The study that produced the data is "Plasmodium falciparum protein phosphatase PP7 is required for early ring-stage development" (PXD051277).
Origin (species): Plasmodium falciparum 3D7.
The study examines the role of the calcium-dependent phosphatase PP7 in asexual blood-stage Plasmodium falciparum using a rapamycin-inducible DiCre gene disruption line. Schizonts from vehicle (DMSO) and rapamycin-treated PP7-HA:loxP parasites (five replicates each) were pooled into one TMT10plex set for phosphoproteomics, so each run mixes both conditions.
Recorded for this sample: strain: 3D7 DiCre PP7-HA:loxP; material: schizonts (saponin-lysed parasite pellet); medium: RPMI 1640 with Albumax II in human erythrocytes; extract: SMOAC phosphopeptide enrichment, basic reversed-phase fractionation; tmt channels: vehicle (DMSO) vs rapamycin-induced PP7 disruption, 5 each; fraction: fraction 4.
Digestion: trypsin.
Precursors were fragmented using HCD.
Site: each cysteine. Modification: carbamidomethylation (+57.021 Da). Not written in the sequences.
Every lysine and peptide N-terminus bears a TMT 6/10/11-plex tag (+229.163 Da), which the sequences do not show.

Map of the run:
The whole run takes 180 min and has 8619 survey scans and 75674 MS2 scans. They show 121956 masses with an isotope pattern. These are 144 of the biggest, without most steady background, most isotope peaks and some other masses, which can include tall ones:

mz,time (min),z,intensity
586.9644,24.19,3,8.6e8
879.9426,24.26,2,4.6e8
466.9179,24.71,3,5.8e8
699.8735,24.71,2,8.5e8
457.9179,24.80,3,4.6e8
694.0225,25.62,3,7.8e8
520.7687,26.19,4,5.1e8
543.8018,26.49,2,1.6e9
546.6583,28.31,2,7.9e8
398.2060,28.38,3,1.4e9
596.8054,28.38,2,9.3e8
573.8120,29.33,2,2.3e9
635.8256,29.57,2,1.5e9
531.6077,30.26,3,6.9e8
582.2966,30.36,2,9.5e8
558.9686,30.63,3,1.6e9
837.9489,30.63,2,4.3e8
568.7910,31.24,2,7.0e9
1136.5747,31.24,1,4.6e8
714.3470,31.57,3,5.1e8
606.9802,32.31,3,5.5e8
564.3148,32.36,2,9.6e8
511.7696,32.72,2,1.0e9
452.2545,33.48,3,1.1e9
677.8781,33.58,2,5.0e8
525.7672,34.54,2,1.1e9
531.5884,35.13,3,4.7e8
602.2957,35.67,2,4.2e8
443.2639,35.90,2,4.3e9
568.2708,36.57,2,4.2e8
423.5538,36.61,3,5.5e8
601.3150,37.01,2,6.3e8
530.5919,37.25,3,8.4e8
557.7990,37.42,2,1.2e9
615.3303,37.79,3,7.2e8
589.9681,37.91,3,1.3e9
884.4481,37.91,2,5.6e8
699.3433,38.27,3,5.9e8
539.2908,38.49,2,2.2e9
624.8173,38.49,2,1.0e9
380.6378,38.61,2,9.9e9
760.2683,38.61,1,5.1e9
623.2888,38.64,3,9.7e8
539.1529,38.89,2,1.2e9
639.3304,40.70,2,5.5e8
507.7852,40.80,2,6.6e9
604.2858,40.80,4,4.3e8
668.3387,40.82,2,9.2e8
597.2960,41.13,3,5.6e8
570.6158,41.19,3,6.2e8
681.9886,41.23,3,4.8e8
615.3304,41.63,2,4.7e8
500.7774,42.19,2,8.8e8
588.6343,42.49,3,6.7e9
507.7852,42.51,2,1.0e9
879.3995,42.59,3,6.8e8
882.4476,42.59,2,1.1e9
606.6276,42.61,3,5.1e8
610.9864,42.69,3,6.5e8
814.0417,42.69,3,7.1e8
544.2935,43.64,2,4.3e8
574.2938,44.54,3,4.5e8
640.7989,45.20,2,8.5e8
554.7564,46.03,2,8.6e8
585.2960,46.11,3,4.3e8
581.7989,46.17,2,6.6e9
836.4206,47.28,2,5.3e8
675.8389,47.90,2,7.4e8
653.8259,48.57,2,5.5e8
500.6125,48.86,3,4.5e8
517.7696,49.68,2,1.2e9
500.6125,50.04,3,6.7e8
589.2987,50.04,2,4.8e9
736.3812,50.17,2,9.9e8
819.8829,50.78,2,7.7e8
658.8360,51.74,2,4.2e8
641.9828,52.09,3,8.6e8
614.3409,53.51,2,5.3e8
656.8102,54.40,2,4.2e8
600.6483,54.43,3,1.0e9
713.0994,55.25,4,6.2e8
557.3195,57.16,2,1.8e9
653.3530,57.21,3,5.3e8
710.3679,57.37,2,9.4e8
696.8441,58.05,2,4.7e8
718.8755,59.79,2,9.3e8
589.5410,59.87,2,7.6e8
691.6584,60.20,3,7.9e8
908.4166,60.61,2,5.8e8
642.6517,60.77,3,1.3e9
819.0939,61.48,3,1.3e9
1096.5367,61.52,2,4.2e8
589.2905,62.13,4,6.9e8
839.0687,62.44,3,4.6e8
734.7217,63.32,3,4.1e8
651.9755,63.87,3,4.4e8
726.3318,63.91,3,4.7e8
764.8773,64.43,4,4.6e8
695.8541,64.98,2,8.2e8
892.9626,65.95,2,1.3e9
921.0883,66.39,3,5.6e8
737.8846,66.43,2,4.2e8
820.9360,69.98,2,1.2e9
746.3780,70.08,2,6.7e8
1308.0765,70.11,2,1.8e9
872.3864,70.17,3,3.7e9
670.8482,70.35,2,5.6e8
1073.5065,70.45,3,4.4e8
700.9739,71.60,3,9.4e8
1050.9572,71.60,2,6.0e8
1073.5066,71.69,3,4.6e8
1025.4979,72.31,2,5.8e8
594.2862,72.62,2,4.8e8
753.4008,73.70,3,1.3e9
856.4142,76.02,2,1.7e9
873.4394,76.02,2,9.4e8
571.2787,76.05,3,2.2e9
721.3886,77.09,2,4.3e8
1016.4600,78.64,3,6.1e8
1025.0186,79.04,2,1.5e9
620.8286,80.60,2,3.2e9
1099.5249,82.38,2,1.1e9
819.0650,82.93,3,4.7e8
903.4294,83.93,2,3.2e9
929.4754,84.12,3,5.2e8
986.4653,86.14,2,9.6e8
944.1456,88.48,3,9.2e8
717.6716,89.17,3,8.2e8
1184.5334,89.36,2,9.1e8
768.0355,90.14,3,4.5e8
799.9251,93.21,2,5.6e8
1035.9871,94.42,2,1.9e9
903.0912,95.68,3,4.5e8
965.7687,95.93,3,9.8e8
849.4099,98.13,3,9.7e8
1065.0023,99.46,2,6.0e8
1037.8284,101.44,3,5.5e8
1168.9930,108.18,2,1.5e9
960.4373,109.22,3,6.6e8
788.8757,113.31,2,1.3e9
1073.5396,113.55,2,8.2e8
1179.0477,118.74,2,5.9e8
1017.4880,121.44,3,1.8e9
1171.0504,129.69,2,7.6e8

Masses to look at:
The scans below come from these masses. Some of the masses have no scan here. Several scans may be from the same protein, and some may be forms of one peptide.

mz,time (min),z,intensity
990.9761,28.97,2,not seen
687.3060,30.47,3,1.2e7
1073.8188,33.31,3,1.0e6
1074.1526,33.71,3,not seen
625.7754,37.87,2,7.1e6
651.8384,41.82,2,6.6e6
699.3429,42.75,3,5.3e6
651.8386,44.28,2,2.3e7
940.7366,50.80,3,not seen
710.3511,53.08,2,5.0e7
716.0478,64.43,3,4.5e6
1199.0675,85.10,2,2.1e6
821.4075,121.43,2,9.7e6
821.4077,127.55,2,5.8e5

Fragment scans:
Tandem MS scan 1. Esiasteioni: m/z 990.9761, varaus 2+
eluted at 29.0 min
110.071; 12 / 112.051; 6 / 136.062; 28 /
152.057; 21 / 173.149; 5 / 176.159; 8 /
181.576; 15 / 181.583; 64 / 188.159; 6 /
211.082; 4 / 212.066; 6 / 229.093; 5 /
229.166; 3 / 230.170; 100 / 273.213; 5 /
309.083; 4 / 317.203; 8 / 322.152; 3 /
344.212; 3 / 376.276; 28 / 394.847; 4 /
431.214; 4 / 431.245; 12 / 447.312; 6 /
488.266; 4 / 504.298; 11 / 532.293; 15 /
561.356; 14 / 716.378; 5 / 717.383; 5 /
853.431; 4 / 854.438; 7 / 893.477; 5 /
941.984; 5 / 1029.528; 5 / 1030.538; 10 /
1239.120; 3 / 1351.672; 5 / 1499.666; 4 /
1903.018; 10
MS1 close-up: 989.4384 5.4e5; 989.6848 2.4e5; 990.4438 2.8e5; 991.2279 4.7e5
Leading candidate: SNTPSHHS[Phospho]FDNAK at M+1
Estimated probability: 0.99
Source protein: GYF domain-containing protein (PF3D7_0604500, C6KSP3)
Labelled peaks:
110.071; 12 <imm. H> / 112.051; 6 <?> / 136.062; 28 <?> /
152.057; 21 <?> / 173.149; 5 <?> / 176.159; 8 <?> /
181.576; 15 <?> / 181.583; 64 <?> / 188.159; 6 <?> /
211.082; 4 <?> / 212.066; 6 <?> / 229.093; 5 <?> /
229.166; 3 <?> / 230.170; 100 <tag ion> / 273.213; 5 <?> /
309.083; 4 <?> / 317.203; 8 <b_1> / 322.152; 3 <PSH internal> /
344.212; 3 <?> / 376.276; 28 <y_1> / 394.847; 4 <?> /
431.214; 4 <?> / 431.245; 12 <b_2> / 447.312; 6 <y_2> /
488.266; 4 <?> / 504.298; 11 <a_3> / 532.293; 15 <b_3> /
561.356; 14 <y_3> / 716.378; 5 <b_5> / 717.383; 5 <b_5 isotope> /
853.431; 4 <b_6> / 854.438; 7 <b_6 isotope> / 893.477; 5 <?> /
941.984; 5 <?> / 1029.528; 5 <y_7-H3PO4> / 1030.538; 10 <y_7-H3PO4 isotope> /
1239.120; 3 <?> / 1351.672; 5 <?> / 1499.666; 4 <?> /
1903.018; 10 <?>

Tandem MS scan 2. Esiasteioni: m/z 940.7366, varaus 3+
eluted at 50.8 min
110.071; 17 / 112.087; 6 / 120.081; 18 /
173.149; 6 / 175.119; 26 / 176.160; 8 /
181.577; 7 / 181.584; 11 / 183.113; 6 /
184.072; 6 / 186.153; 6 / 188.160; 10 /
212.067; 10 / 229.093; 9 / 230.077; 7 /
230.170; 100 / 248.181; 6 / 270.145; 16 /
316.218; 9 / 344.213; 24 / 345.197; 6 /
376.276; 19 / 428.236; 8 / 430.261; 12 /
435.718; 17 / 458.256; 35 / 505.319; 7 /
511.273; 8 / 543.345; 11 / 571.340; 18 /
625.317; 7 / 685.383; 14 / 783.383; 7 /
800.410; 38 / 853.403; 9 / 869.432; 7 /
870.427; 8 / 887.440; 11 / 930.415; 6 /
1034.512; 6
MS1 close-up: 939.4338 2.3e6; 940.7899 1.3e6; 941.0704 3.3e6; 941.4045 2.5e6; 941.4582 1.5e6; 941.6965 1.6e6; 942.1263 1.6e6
Leading candidate: NNLNDSFDS[Phospho]LNNNDNNNM[Oxidation]NRR
Estimated probability: 0.90
Source protein: GYF domain-containing protein (PF3D7_0604500, C6KSP3)
Labelled peaks:
110.071; 17 <?> / 112.087; 6 <imm. R-NH3> / 120.081; 18 <imm. F> /
173.149; 6 <?> / 175.119; 26 <y_1> / 176.160; 8 <?> /
181.577; 7 <?> / 181.584; 11 <?> / 183.113; 6 <?> /
184.072; 6 <?> / 186.153; 6 <?> / 188.160; 10 <?> /
212.067; 10 <?> / 229.093; 9 <NN internal> / 230.077; 7 <ND internal> /
230.170; 100 <tag ion> / 248.181; 6 <?> / 270.145; 16 <?> /
316.218; 9 <a_1> / 344.213; 24 <b_1> / 345.197; 6 <?> /
376.276; 19 <?> / 428.236; 8 <y_3-NH3> / 430.261; 12 <a_2> /
435.718; 17 <?> / 458.256; 35 <b_2> / 505.319; 7 <?> /
511.273; 8 <?> / 543.345; 11 <a_3> / 571.340; 18 <b_3> /
625.317; 7 <?> / 685.383; 14 <b_4> / 783.383; 7 <b_5-NH3> /
800.410; 38 <b_5> / 853.403; 9 <?> / 869.432; 7 <b_6-H2O> /
870.427; 8 <y_7-CH4SO> / 887.440; 11 <b_6> / 930.415; 6 <?> /
1034.512; 6 <b_7>

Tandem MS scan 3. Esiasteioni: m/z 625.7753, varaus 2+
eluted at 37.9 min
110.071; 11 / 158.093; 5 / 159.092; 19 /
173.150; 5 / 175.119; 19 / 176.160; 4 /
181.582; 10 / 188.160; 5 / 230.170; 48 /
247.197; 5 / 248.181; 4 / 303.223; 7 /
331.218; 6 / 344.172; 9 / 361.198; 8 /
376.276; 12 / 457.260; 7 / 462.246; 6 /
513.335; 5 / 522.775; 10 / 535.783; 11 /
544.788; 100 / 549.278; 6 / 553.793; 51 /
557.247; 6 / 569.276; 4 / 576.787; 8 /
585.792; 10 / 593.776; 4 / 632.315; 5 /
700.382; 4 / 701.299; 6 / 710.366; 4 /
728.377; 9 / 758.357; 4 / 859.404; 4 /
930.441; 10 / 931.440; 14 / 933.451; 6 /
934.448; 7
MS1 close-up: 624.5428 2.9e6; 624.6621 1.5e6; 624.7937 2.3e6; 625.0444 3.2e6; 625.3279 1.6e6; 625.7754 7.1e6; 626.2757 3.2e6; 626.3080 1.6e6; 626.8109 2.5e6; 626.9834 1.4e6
Leading candidate: TGS[Phospho]M[Oxidation]STWR
Estimated probability: 0.95
Source protein: GYF domain-containing protein (PF3D7_0604500, C6KSP3)
Labelled peaks:
110.071; 11 <?> / 158.093; 5 <y_1-NH3> / 159.092; 19 <imm. W> /
173.150; 5 <?> / 175.119; 19 <y_1> / 176.160; 4 <?> /
181.582; 10 <?> / 188.160; 5 <?> / 230.170; 48 <tag ion> /
247.197; 5 <?> / 248.181; 4 <?> / 303.223; 7 <a_1> /
331.218; 6 <b_1> / 344.172; 9 <y_2-NH3> / 361.198; 8 <y_2> /
376.276; 12 <?> / 457.260; 7 <b_3-H3PO4> / 462.246; 6 <y_3> /
513.335; 5 <?> / 522.775; 10 <?> / 535.783; 11 <?> /
544.788; 100 <?> / 549.278; 6 <y_4> / 553.793; 51 <?> /
557.247; 6 <?> / 569.276; 4 <?> / 576.787; 8 <parent-H3PO4++> /
585.792; 10 <?> / 593.776; 4 <parent-CH4SO++> / 632.315; 5 <y_5-CH4SO> /
700.382; 4 <?> / 701.299; 6 <?> / 710.366; 4 <?> /
728.377; 9 <?> / 758.357; 4 <?> / 859.404; 4 <?> /
930.441; 10 <?> / 931.440; 14 <?> / 933.451; 6 <?> /
934.448; 7 <?>

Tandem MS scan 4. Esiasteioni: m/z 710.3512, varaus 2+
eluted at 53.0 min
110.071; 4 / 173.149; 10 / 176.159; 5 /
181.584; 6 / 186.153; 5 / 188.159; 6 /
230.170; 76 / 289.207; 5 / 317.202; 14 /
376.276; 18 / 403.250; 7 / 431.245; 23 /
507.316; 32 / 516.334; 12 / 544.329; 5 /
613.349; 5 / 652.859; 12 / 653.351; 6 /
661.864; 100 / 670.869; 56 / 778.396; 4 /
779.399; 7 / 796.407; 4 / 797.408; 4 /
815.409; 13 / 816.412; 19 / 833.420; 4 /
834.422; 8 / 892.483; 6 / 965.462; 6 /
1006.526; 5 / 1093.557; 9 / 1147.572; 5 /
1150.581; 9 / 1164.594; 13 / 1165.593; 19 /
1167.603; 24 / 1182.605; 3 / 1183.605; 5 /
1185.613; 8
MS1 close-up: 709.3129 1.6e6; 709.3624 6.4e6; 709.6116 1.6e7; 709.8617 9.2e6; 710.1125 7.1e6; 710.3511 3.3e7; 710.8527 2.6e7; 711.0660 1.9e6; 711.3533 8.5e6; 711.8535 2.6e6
Leading candidate: SNIS[Phospho]SDMK
Estimated probability: 0.65
Not ruled out: SNISS[Phospho]DMK, probability 0.35
Source protein: GYF domain-containing protein (PF3D7_0604500, C6KSP3)
Labelled peaks for the leading candidate:
110.071; 4 <?> / 173.149; 10 <?> / 176.159; 5 <?> /
181.584; 6 <?> / 186.153; 5 <?> / 188.159; 6 <?> /
230.170; 76 <tag ion> / 289.207; 5 <a_1> / 317.202; 14 <b_1> /
376.276; 18 <y_1> / 403.250; 7 <a_2> / 431.245; 23 <b_2> /
507.316; 32 <y_2> / 516.334; 12 <a_3> / 544.329; 5 <b_3> /
613.349; 5 <b_4-H3PO4> / 652.859; 12 <?> / 653.351; 6 <?> /
661.864; 100 <?> / 670.869; 56 <?> / 778.396; 4 <y_5-H3PO4> /
779.399; 7 <?> / 796.407; 4 <?> / 797.408; 4 <?> /
815.409; 13 <b_6-H3PO4> / 816.412; 19 <?> / 833.420; 4 <?> /
834.422; 8 <?> / 892.483; 6 <?> / 965.462; 6 <?> /
1006.526; 5 <?> / 1093.557; 9 <?> / 1147.572; 5 <?> /
1150.581; 9 <?> / 1164.594; 13 <?> / 1165.593; 19 <?> /
1167.603; 24 <?> / 1182.605; 3 <?> / 1183.605; 5 <?> /
1185.613; 8 <?>

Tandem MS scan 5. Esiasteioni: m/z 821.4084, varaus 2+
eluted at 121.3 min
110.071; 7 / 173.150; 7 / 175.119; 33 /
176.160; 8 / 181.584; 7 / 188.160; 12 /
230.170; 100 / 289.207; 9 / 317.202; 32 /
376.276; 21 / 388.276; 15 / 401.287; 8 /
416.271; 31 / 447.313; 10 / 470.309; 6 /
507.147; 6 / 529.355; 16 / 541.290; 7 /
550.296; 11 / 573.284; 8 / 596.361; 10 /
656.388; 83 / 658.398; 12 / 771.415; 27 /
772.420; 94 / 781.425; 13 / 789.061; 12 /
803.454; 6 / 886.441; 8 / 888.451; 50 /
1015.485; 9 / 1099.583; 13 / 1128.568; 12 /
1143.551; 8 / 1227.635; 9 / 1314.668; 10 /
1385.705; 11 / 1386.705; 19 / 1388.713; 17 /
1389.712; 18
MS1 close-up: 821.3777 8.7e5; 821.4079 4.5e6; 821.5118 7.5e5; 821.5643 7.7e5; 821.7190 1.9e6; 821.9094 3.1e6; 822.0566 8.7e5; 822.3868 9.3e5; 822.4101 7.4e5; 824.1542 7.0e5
Leading candidate: SVIEDDWS[Phospho]LIR
Estimated probability: 0.99
Source protein: GYF domain-containing protein (PF3D7_0604500, C6KSP3)
Labelled peaks:
110.071; 7 <?> / 173.150; 7 <?> / 175.119; 33 <y_1> /
176.160; 8 <?> / 181.584; 7 <?> / 188.160; 12 <?> /
230.170; 100 <tag ion> / 289.207; 9 <a_1> / 317.202; 32 <b_1> /
376.276; 21 <?> / 388.276; 15 <a_2> / 401.287; 8 <y_3> /
416.271; 31 <b_2> / 447.313; 10 <?> / 470.309; 6 <y_4-H3PO4> /
507.147; 6 <?> / 529.355; 16 <b_3> / 541.290; 7 <?> /
550.296; 11 <?> / 573.284; 8 <?> / 596.361; 10 <?> /
656.388; 83 <y_5-H3PO4> / 658.398; 12 <b_4> / 771.415; 27 <y_6-H3PO4> /
772.420; 94 <parent-H3PO4++> / 781.425; 13 <?> / 789.061; 12 <?> /
803.454; 6 <?> / 886.441; 8 <y_7-H3PO4> / 888.451; 50 <b_6> /
1015.485; 9 <y_8-H3PO4> / 1099.583; 13 <?> / 1128.568; 12 <y_9-H3PO4> /
1143.551; 8 <b_8-H3PO4> / 1227.635; 9 <y_10-H3PO4> / 1314.668; 10 <?> /
1385.705; 11 <?> / 1386.705; 19 <?> / 1388.713; 17 <?> /
1389.712; 18 <?>

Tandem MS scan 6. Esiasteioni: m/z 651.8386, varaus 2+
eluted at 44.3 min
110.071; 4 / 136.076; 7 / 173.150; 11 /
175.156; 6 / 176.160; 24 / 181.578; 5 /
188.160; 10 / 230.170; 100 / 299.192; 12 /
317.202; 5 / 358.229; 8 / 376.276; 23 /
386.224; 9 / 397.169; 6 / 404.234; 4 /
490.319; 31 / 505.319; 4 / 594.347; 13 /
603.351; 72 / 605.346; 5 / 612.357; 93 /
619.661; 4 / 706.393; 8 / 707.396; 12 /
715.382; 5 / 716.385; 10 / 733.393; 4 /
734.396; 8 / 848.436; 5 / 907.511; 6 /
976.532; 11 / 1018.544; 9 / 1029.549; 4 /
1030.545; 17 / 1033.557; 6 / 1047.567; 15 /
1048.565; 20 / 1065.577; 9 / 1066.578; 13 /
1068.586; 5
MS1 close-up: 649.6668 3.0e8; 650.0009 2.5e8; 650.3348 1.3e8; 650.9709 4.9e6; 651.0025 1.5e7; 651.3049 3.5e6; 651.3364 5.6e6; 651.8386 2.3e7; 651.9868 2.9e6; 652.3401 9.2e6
Leading candidate: S[Phospho]SITDNK
Estimated probability: 0.60
Not ruled out: SS[Phospho]ITDNK, probability 0.20; SSIT[Phospho]DNK, probability 0.10
Source protein: GYF domain-containing protein (PF3D7_0604500, C6KSP3)
Labelled peaks for the leading candidate:
110.071; 4 <?> / 136.076; 7 <?> / 173.150; 11 <?> /
175.156; 6 <?> / 176.160; 24 <?> / 181.578; 5 <?> /
188.160; 10 <?> / 230.170; 100 <tag ion> / 299.192; 12 <?> /
317.202; 5 <?> / 358.229; 8 <?> / 376.276; 23 <y_1> /
386.224; 9 <b_2-H3PO4> / 397.169; 6 <b_1> / 404.234; 4 <?> /
490.319; 31 <y_2> / 505.319; 4 <?> / 594.347; 13 <?> /
603.351; 72 <?> / 605.346; 5 <y_3> / 612.357; 93 <?> /
619.661; 4 <?> / 706.393; 8 <y_4> / 707.396; 12 <?> /
715.382; 5 <b_5-H3PO4> / 716.385; 10 <?> / 733.393; 4 <?> /
734.396; 8 <?> / 848.436; 5 <?> / 907.511; 6 <?> /
976.532; 11 <?> / 1018.544; 9 <?> / 1029.549; 4 <?> /
1030.545; 17 <?> / 1033.557; 6 <?> / 1047.567; 15 <?> /
1048.565; 20 <?> / 1065.577; 9 <?> / 1066.578; 13 <?> /
1068.586; 5 <?>

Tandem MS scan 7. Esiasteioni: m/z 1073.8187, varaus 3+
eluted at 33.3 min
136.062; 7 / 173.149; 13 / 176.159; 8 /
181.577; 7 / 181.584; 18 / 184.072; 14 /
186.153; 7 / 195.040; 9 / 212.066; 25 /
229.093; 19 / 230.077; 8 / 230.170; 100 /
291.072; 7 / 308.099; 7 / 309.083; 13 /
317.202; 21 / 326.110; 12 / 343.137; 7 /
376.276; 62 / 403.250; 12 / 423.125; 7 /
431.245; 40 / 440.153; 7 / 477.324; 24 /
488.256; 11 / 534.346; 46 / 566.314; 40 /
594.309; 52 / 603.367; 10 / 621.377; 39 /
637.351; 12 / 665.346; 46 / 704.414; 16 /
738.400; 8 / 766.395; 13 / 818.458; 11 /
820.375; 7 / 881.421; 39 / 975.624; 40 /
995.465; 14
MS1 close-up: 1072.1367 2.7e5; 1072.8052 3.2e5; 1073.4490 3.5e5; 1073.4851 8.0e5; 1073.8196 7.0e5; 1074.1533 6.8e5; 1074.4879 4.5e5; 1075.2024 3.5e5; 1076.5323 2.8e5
Leading candidate: SNYATDNSNNN[Deamidated]NNNLNNNNNM[Oxidation]SGTK at M+1
Estimated probability: 0.10
Not ruled out: SNYATDNSNN[Deamidated]NNNNLNNNNNM[Oxidation]SGTK at M+1, probability 0.10; SNYATDNSNNNN[Deamidated]NNLNNNNNM[Oxidation]SGTK at M+1, probability 0.10; SNYATDNSNNNNNN[Deamidated]LNNNNNM[Oxidation]SGTK at M+1, probability 0.10; other, probability 0.60
Source protein: GYF domain-containing protein (PF3D7_0604500, C6KSP3), if the peptide is right
Labelled peaks for the leading candidate:
136.062; 7 <?> / 173.149; 13 <?> / 176.159; 8 <?> /
181.577; 7 <?> / 181.584; 18 <?> / 184.072; 14 <?> /
186.153; 7 <?> / 195.040; 9 <?> / 212.066; 25 <?> /
229.093; 19 <NN internal> / 230.077; 8 <DN internal> / 230.170; 100 <tag ion> /
291.072; 7 <?> / 308.099; 7 <?> / 309.083; 13 <?> /
317.202; 21 <b_1> / 326.110; 12 <?> / 343.137; 7 <NNN internal> /
376.276; 62 <y_1> / 403.250; 12 <a_2> / 423.125; 7 <?> /
431.245; 40 <b_2> / 440.153; 7 <?> / 477.324; 24 <y_2> /
488.256; 11 <?> / 534.346; 46 <y_3> / 566.314; 40 <a_3> /
594.309; 52 <b_3> / 603.367; 10 <y_4-H2O> / 621.377; 39 <y_4> /
637.351; 12 <a_4> / 665.346; 46 <b_4> / 704.414; 16 <y_5-CH4SO> /
738.400; 8 <a_5> / 766.395; 13 <b_5> / 818.458; 11 <y_6-CH4SO> /
820.375; 7 <?> / 881.421; 39 <b_6> / 975.624; 40 <?> /
995.465; 14 <b_7>

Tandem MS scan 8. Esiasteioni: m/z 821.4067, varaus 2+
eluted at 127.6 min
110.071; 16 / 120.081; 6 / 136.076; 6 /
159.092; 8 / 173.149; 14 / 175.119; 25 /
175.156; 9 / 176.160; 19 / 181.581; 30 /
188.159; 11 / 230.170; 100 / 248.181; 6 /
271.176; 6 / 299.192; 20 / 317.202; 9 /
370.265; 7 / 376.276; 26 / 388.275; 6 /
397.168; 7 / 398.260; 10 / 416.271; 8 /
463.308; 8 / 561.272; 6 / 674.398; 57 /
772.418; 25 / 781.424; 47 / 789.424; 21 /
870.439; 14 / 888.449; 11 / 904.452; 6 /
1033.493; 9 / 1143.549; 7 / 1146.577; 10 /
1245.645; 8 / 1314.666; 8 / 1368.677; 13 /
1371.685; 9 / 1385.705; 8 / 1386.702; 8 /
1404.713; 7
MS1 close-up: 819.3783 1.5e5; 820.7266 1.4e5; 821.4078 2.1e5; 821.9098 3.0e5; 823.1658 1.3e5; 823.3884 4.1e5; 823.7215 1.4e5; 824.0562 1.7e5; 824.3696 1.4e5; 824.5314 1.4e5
Leading candidate: S[Phospho]VIEDDWSLIR
Estimated probability: 0.99
Source protein: GYF domain-containing protein (PF3D7_0604500, C6KSP3)
Labelled peaks:
110.071; 16 <?> / 120.081; 6 <?> / 136.076; 6 <?> /
159.092; 8 <imm. W> / 173.149; 14 <?> / 175.119; 25 <y_1> /
175.156; 9 <?> / 176.160; 19 <?> / 181.581; 30 <?> /
188.159; 11 <?> / 230.170; 100 <tag ion> / 248.181; 6 <?> /
271.176; 6 <y_2-NH3> / 299.192; 20 <?> / 317.202; 9 <?> /
370.265; 7 <?> / 376.276; 26 <?> / 388.275; 6 <?> /
397.168; 7 <b_1> / 398.260; 10 <b_2-H3PO4> / 416.271; 8 <?> /
463.308; 8 <?> / 561.272; 6 <?> / 674.398; 57 <y_5> /
772.418; 25 <parent-H3PO4++> / 781.424; 47 <?> / 789.424; 21 <y_6> /
870.439; 14 <b_6-H3PO4> / 888.449; 11 <?> / 904.452; 6 <y_7> /
1033.493; 9 <y_8> / 1143.549; 7 <b_8-H3PO4> / 1146.577; 10 <y_9> /
1245.645; 8 <y_10> / 1314.666; 8 <?> / 1368.677; 13 <?> /
1371.685; 9 <?> / 1385.705; 8 <?> / 1386.702; 8 <?> /
1404.713; 7 <?>

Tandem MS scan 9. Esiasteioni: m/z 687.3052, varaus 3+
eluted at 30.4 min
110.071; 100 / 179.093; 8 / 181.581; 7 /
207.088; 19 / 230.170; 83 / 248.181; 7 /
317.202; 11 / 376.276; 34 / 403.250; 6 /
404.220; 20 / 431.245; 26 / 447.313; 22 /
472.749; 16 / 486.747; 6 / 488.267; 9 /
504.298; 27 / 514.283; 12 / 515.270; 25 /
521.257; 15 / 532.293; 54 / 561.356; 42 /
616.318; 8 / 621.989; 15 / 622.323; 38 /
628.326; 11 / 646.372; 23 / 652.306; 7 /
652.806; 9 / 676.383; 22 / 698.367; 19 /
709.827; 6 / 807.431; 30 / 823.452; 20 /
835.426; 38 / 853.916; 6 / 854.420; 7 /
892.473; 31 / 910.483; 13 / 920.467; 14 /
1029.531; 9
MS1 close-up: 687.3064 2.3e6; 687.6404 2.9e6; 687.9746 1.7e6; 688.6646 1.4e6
Leading candidate: SNTPS[Phospho]HHS[Phospho]FDNAK
Estimated probability: 0.95
Source protein: GYF domain-containing protein (PF3D7_0604500, C6KSP3)
Labelled peaks:
110.071; 100 <imm. H> / 179.093; 8 <?> / 181.581; 7 <?> /
207.088; 19 <?> / 230.170; 83 <tag ion> / 248.181; 7 <?> /
317.202; 11 <b_1> / 376.276; 34 <y_1> / 403.250; 6 <a_2> /
404.220; 20 <?> / 431.245; 26 <b_2> / 447.313; 22 <y_2> /
472.749; 16 <?> / 486.747; 6 <b_7-H3PO4++> / 488.267; 9 <?> /
504.298; 27 <a_3> / 514.283; 12 <b_3-H2O> / 515.270; 25 <b_3-NH3> /
521.257; 15 <?> / 532.293; 54 <b_3> / 561.356; 42 <y_3> /
616.318; 8 <?> / 621.989; 15 <?> / 622.323; 38 <?> /
628.326; 11 <?> / 646.372; 23 <?> / 652.306; 7 <?> /
652.806; 9 <?> / 676.383; 22 <y_4> / 698.367; 19 <b_5-H3PO4> /
709.827; 6 <?> / 807.431; 30 <?> / 823.452; 20 <y_5> /
835.426; 38 <b_6-H3PO4> / 853.916; 6 <?> / 854.420; 7 <?> /
892.473; 31 <y_6-H3PO4> / 910.483; 13 <?> / 920.467; 14 <?> /
1029.531; 9 <y_7-H3PO4>

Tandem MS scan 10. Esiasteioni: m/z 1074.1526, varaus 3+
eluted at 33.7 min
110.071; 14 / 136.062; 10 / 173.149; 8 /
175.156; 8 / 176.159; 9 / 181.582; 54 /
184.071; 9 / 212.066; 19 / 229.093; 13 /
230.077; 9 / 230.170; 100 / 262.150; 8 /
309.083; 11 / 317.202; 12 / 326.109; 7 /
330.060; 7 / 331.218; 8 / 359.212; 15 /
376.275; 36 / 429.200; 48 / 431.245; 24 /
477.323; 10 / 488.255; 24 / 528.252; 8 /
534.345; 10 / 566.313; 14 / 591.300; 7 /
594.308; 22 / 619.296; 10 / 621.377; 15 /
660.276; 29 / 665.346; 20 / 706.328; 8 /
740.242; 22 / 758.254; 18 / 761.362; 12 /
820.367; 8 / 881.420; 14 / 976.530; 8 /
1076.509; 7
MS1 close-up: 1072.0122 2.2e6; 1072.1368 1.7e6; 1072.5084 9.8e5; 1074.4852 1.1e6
Leading candidate: SNYATDNSNNN[Deamidated]NNNLNNNNNM[Oxidation]SGTK at M+2
Estimated probability: 0.10
Not ruled out: SNYATDNSN[Deamidated]NNNNNLNNNNNM[Oxidation]SGTK at M+2, probability 0.10; SNYATDNSNN[Deamidated]NNNNLNNNNNM[Oxidation]SGTK at M+2, probability 0.10; SNYATDNSNNNN[Deamidated]NNLNNNNNM[Oxidation]SGTK at M+2, probability 0.10; other, probability 0.60
Source protein: GYF domain-containing protein (PF3D7_0604500, C6KSP3), if the peptide is right
Labelled peaks for the leading candidate:
110.071; 14 <?> / 136.062; 10 <?> / 173.149; 8 <?> /
175.156; 8 <?> / 176.159; 9 <?> / 181.582; 54 <?> /
184.071; 9 <?> / 212.066; 19 <?> / 229.093; 13 <?> /
230.077; 9 <?> / 230.170; 100 <tag ion> / 262.150; 8 <?> /
309.083; 11 <?> / 317.202; 12 <b_1> / 326.109; 7 <?> /
330.060; 7 <?> / 331.218; 8 <?> / 359.212; 15 <?> /
376.275; 36 <y_1> / 429.200; 48 <?> / 431.245; 24 <b_2> /
477.323; 10 <y_2> / 488.255; 24 <?> / 528.252; 8 <?> /
534.345; 10 <y_3> / 566.313; 14 <a_3> / 591.300; 7 <?> /
594.308; 22 <b_3> / 619.296; 10 <?> / 621.377; 15 <y_4> /
660.276; 29 <?> / 665.346; 20 <b_4> / 706.328; 8 <?> /
740.242; 22 <?> / 758.254; 18 <?> / 761.362; 12 <?> /
820.367; 8 <?> / 881.420; 14 <b_6> / 976.530; 8 <?> /
1076.509; 7 <?>

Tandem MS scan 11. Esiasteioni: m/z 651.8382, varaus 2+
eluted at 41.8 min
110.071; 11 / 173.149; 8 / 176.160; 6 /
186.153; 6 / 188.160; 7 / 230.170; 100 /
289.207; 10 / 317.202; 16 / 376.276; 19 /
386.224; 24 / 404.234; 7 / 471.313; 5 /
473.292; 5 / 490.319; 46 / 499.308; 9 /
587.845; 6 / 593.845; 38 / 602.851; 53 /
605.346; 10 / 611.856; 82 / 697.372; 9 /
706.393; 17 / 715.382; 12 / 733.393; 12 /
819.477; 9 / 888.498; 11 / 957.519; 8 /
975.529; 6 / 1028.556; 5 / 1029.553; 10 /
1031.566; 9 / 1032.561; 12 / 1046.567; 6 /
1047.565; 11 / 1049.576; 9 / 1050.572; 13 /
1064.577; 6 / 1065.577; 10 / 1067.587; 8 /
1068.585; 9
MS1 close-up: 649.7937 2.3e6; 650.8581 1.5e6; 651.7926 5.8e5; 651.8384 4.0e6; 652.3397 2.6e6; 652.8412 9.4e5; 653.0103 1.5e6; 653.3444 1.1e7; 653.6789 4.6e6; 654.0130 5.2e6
Leading candidate: SS[Phospho]ITDNK
Estimated probability: 0.98
Source protein: GYF domain-containing protein (PF3D7_0604500, C6KSP3)
Labelled peaks:
110.071; 11 <?> / 173.149; 8 <?> / 176.160; 6 <?> /
186.153; 6 <?> / 188.160; 7 <?> / 230.170; 100 <tag ion> /
289.207; 10 <a_1> / 317.202; 16 <b_1> / 376.276; 19 <y_1> /
386.224; 24 <b_2-H3PO4> / 404.234; 7 <?> / 471.313; 5 <?> /
473.292; 5 <y_2-NH3> / 490.319; 46 <y_2> / 499.308; 9 <b_3-H3PO4> /
587.845; 6 <?> / 593.845; 38 <?> / 602.851; 53 <parent-H3PO4++> /
605.346; 10 <y_3> / 611.856; 82 <?> / 697.372; 9 <?> /
706.393; 17 <y_4> / 715.382; 12 <b_5-H3PO4> / 733.393; 12 <?> /
819.477; 9 <y_5> / 888.498; 11 <y_6-H3PO4> / 957.519; 8 <?> /
975.529; 6 <?> / 1028.556; 5 <?> / 1029.553; 10 <?> /
1031.566; 9 <?> / 1032.561; 12 <?> / 1046.567; 6 <?> /
1047.565; 11 <?> / 1049.576; 9 <?> / 1050.572; 13 <?> /
1064.577; 6 <?> / 1065.577; 10 <?> / 1067.587; 8 <?> /
1068.585; 9 <?>

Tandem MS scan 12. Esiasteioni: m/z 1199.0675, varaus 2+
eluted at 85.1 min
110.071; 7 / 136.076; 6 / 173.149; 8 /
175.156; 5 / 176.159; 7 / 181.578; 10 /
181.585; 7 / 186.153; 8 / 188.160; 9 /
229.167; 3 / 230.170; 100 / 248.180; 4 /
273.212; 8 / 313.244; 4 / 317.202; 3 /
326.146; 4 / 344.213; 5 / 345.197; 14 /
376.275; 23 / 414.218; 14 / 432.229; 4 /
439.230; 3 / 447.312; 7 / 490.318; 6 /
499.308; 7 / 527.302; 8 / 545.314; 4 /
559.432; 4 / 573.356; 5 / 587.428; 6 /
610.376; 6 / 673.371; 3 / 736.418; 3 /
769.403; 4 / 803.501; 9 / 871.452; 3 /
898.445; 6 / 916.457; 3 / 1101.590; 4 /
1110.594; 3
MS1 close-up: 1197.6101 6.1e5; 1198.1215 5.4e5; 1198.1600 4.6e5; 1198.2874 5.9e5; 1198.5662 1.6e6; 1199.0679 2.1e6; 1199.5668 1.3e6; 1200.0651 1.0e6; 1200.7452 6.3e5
Leading candidate: DSIQNEY[Phospho]PNNLYM[Oxidation]NK
Estimated probability: 0.65
Not ruled out: DSIQNEYPNNLY[Phospho]M[Oxidation]NK, probability 0.35
Source protein: GYF domain-containing protein (PF3D7_0604500, C6KSP3)
Labelled peaks for the leading candidate:
110.071; 7 <?> / 136.076; 6 <imm. Y> / 173.149; 8 <?> /
175.156; 5 <?> / 176.159; 7 <?> / 181.578; 10 <?> /
181.585; 7 <?> / 186.153; 8 <?> / 188.160; 9 <?> /
229.167; 3 <?> / 230.170; 100 <tag ion> / 248.180; 4 <?> /
273.212; 8 <?> / 313.244; 4 <?> / 317.202; 3 <a_1> /
326.146; 4 <PNN internal> / 344.213; 5 <?> / 345.197; 14 <b_1> /
376.275; 23 <y_1> / 414.218; 14 <b_2-H2O> / 432.229; 4 <b_2> /
439.230; 3 <PNNL internal> / 447.312; 7 <?> / 490.318; 6 <y_2> /
499.308; 7 <?> / 527.302; 8 <b_3-H2O> / 545.314; 4 <b_3> /
559.432; 4 <?> / 573.356; 5 <y_3-CH4SO> / 587.428; 6 <?> /
610.376; 6 <?> / 673.371; 3 <b_4> / 736.418; 3 <y_4-CH4SO> /
769.403; 4 <b_5-H2O> / 803.501; 9 <?> / 871.452; 3 <?> /
898.445; 6 <b_6-H2O> / 916.457; 3 <b_6> / 1101.590; 4 <?> /
1110.594; 3 <?>

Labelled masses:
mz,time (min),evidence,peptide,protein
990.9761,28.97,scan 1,SNTPSHHS[Phospho]FDNAK at M+1,GYF domain-containing protein (C6KSP3)
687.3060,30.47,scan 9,SNTPS[Phospho]HHS[Phospho]FDNAK,GYF domain-containing protein (C6KSP3)
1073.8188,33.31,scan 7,SNYATDNSNNN[Deamidated]NNNLNNNNNM[Oxidation]SGTK at M+1 (only a guess),"GYF domain-containing protein (C6KSP3), if the peptide is right"
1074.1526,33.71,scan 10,SNYATDNSNNN[Deamidated]NNNLNNNNNM[Oxidation]SGTK at M+2 (only a guess),"GYF domain-containing protein (C6KSP3), if the peptide is right"
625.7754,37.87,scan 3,TGS[Phospho]M[Oxidation]STWR,GYF domain-containing protein (C6KSP3)
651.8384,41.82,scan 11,SS[Phospho]ITDNK,GYF domain-containing protein (C6KSP3)
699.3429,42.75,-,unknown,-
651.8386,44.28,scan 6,S[Phospho]SITDNK (site uncertain),GYF domain-containing protein (C6KSP3)
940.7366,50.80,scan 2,NNLNDSFDS[Phospho]LNNNDNNNM[Oxidation]NRR,GYF domain-containing protein (C6KSP3)
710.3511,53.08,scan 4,SNIS[Phospho]SDMK (site uncertain),GYF domain-containing protein (C6KSP3)
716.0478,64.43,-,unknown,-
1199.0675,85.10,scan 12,DSIQNEY[Phospho]PNNLYM[Oxidation]NK (site uncertain),GYF domain-containing protein (C6KSP3)
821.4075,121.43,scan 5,SVIEDDWS[Phospho]LIR,GYF domain-containing protein (C6KSP3)
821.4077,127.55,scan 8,S[Phospho]VIEDDWSLIR,GYF domain-containing protein (C6KSP3)

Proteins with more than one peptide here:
- Scans 1, 2, 3, 4, 5, 6, 8, 9, 11 and 12: 7 peptides of GYF domain-containing protein (PF3D7_0604500, C6KSP3). These scans cover residues 224-244, 331-338, 395-402, 674-688, 806-818, 847-857 and 860-866 of its 2874 residues. Scans 7 and 10 may belong here too.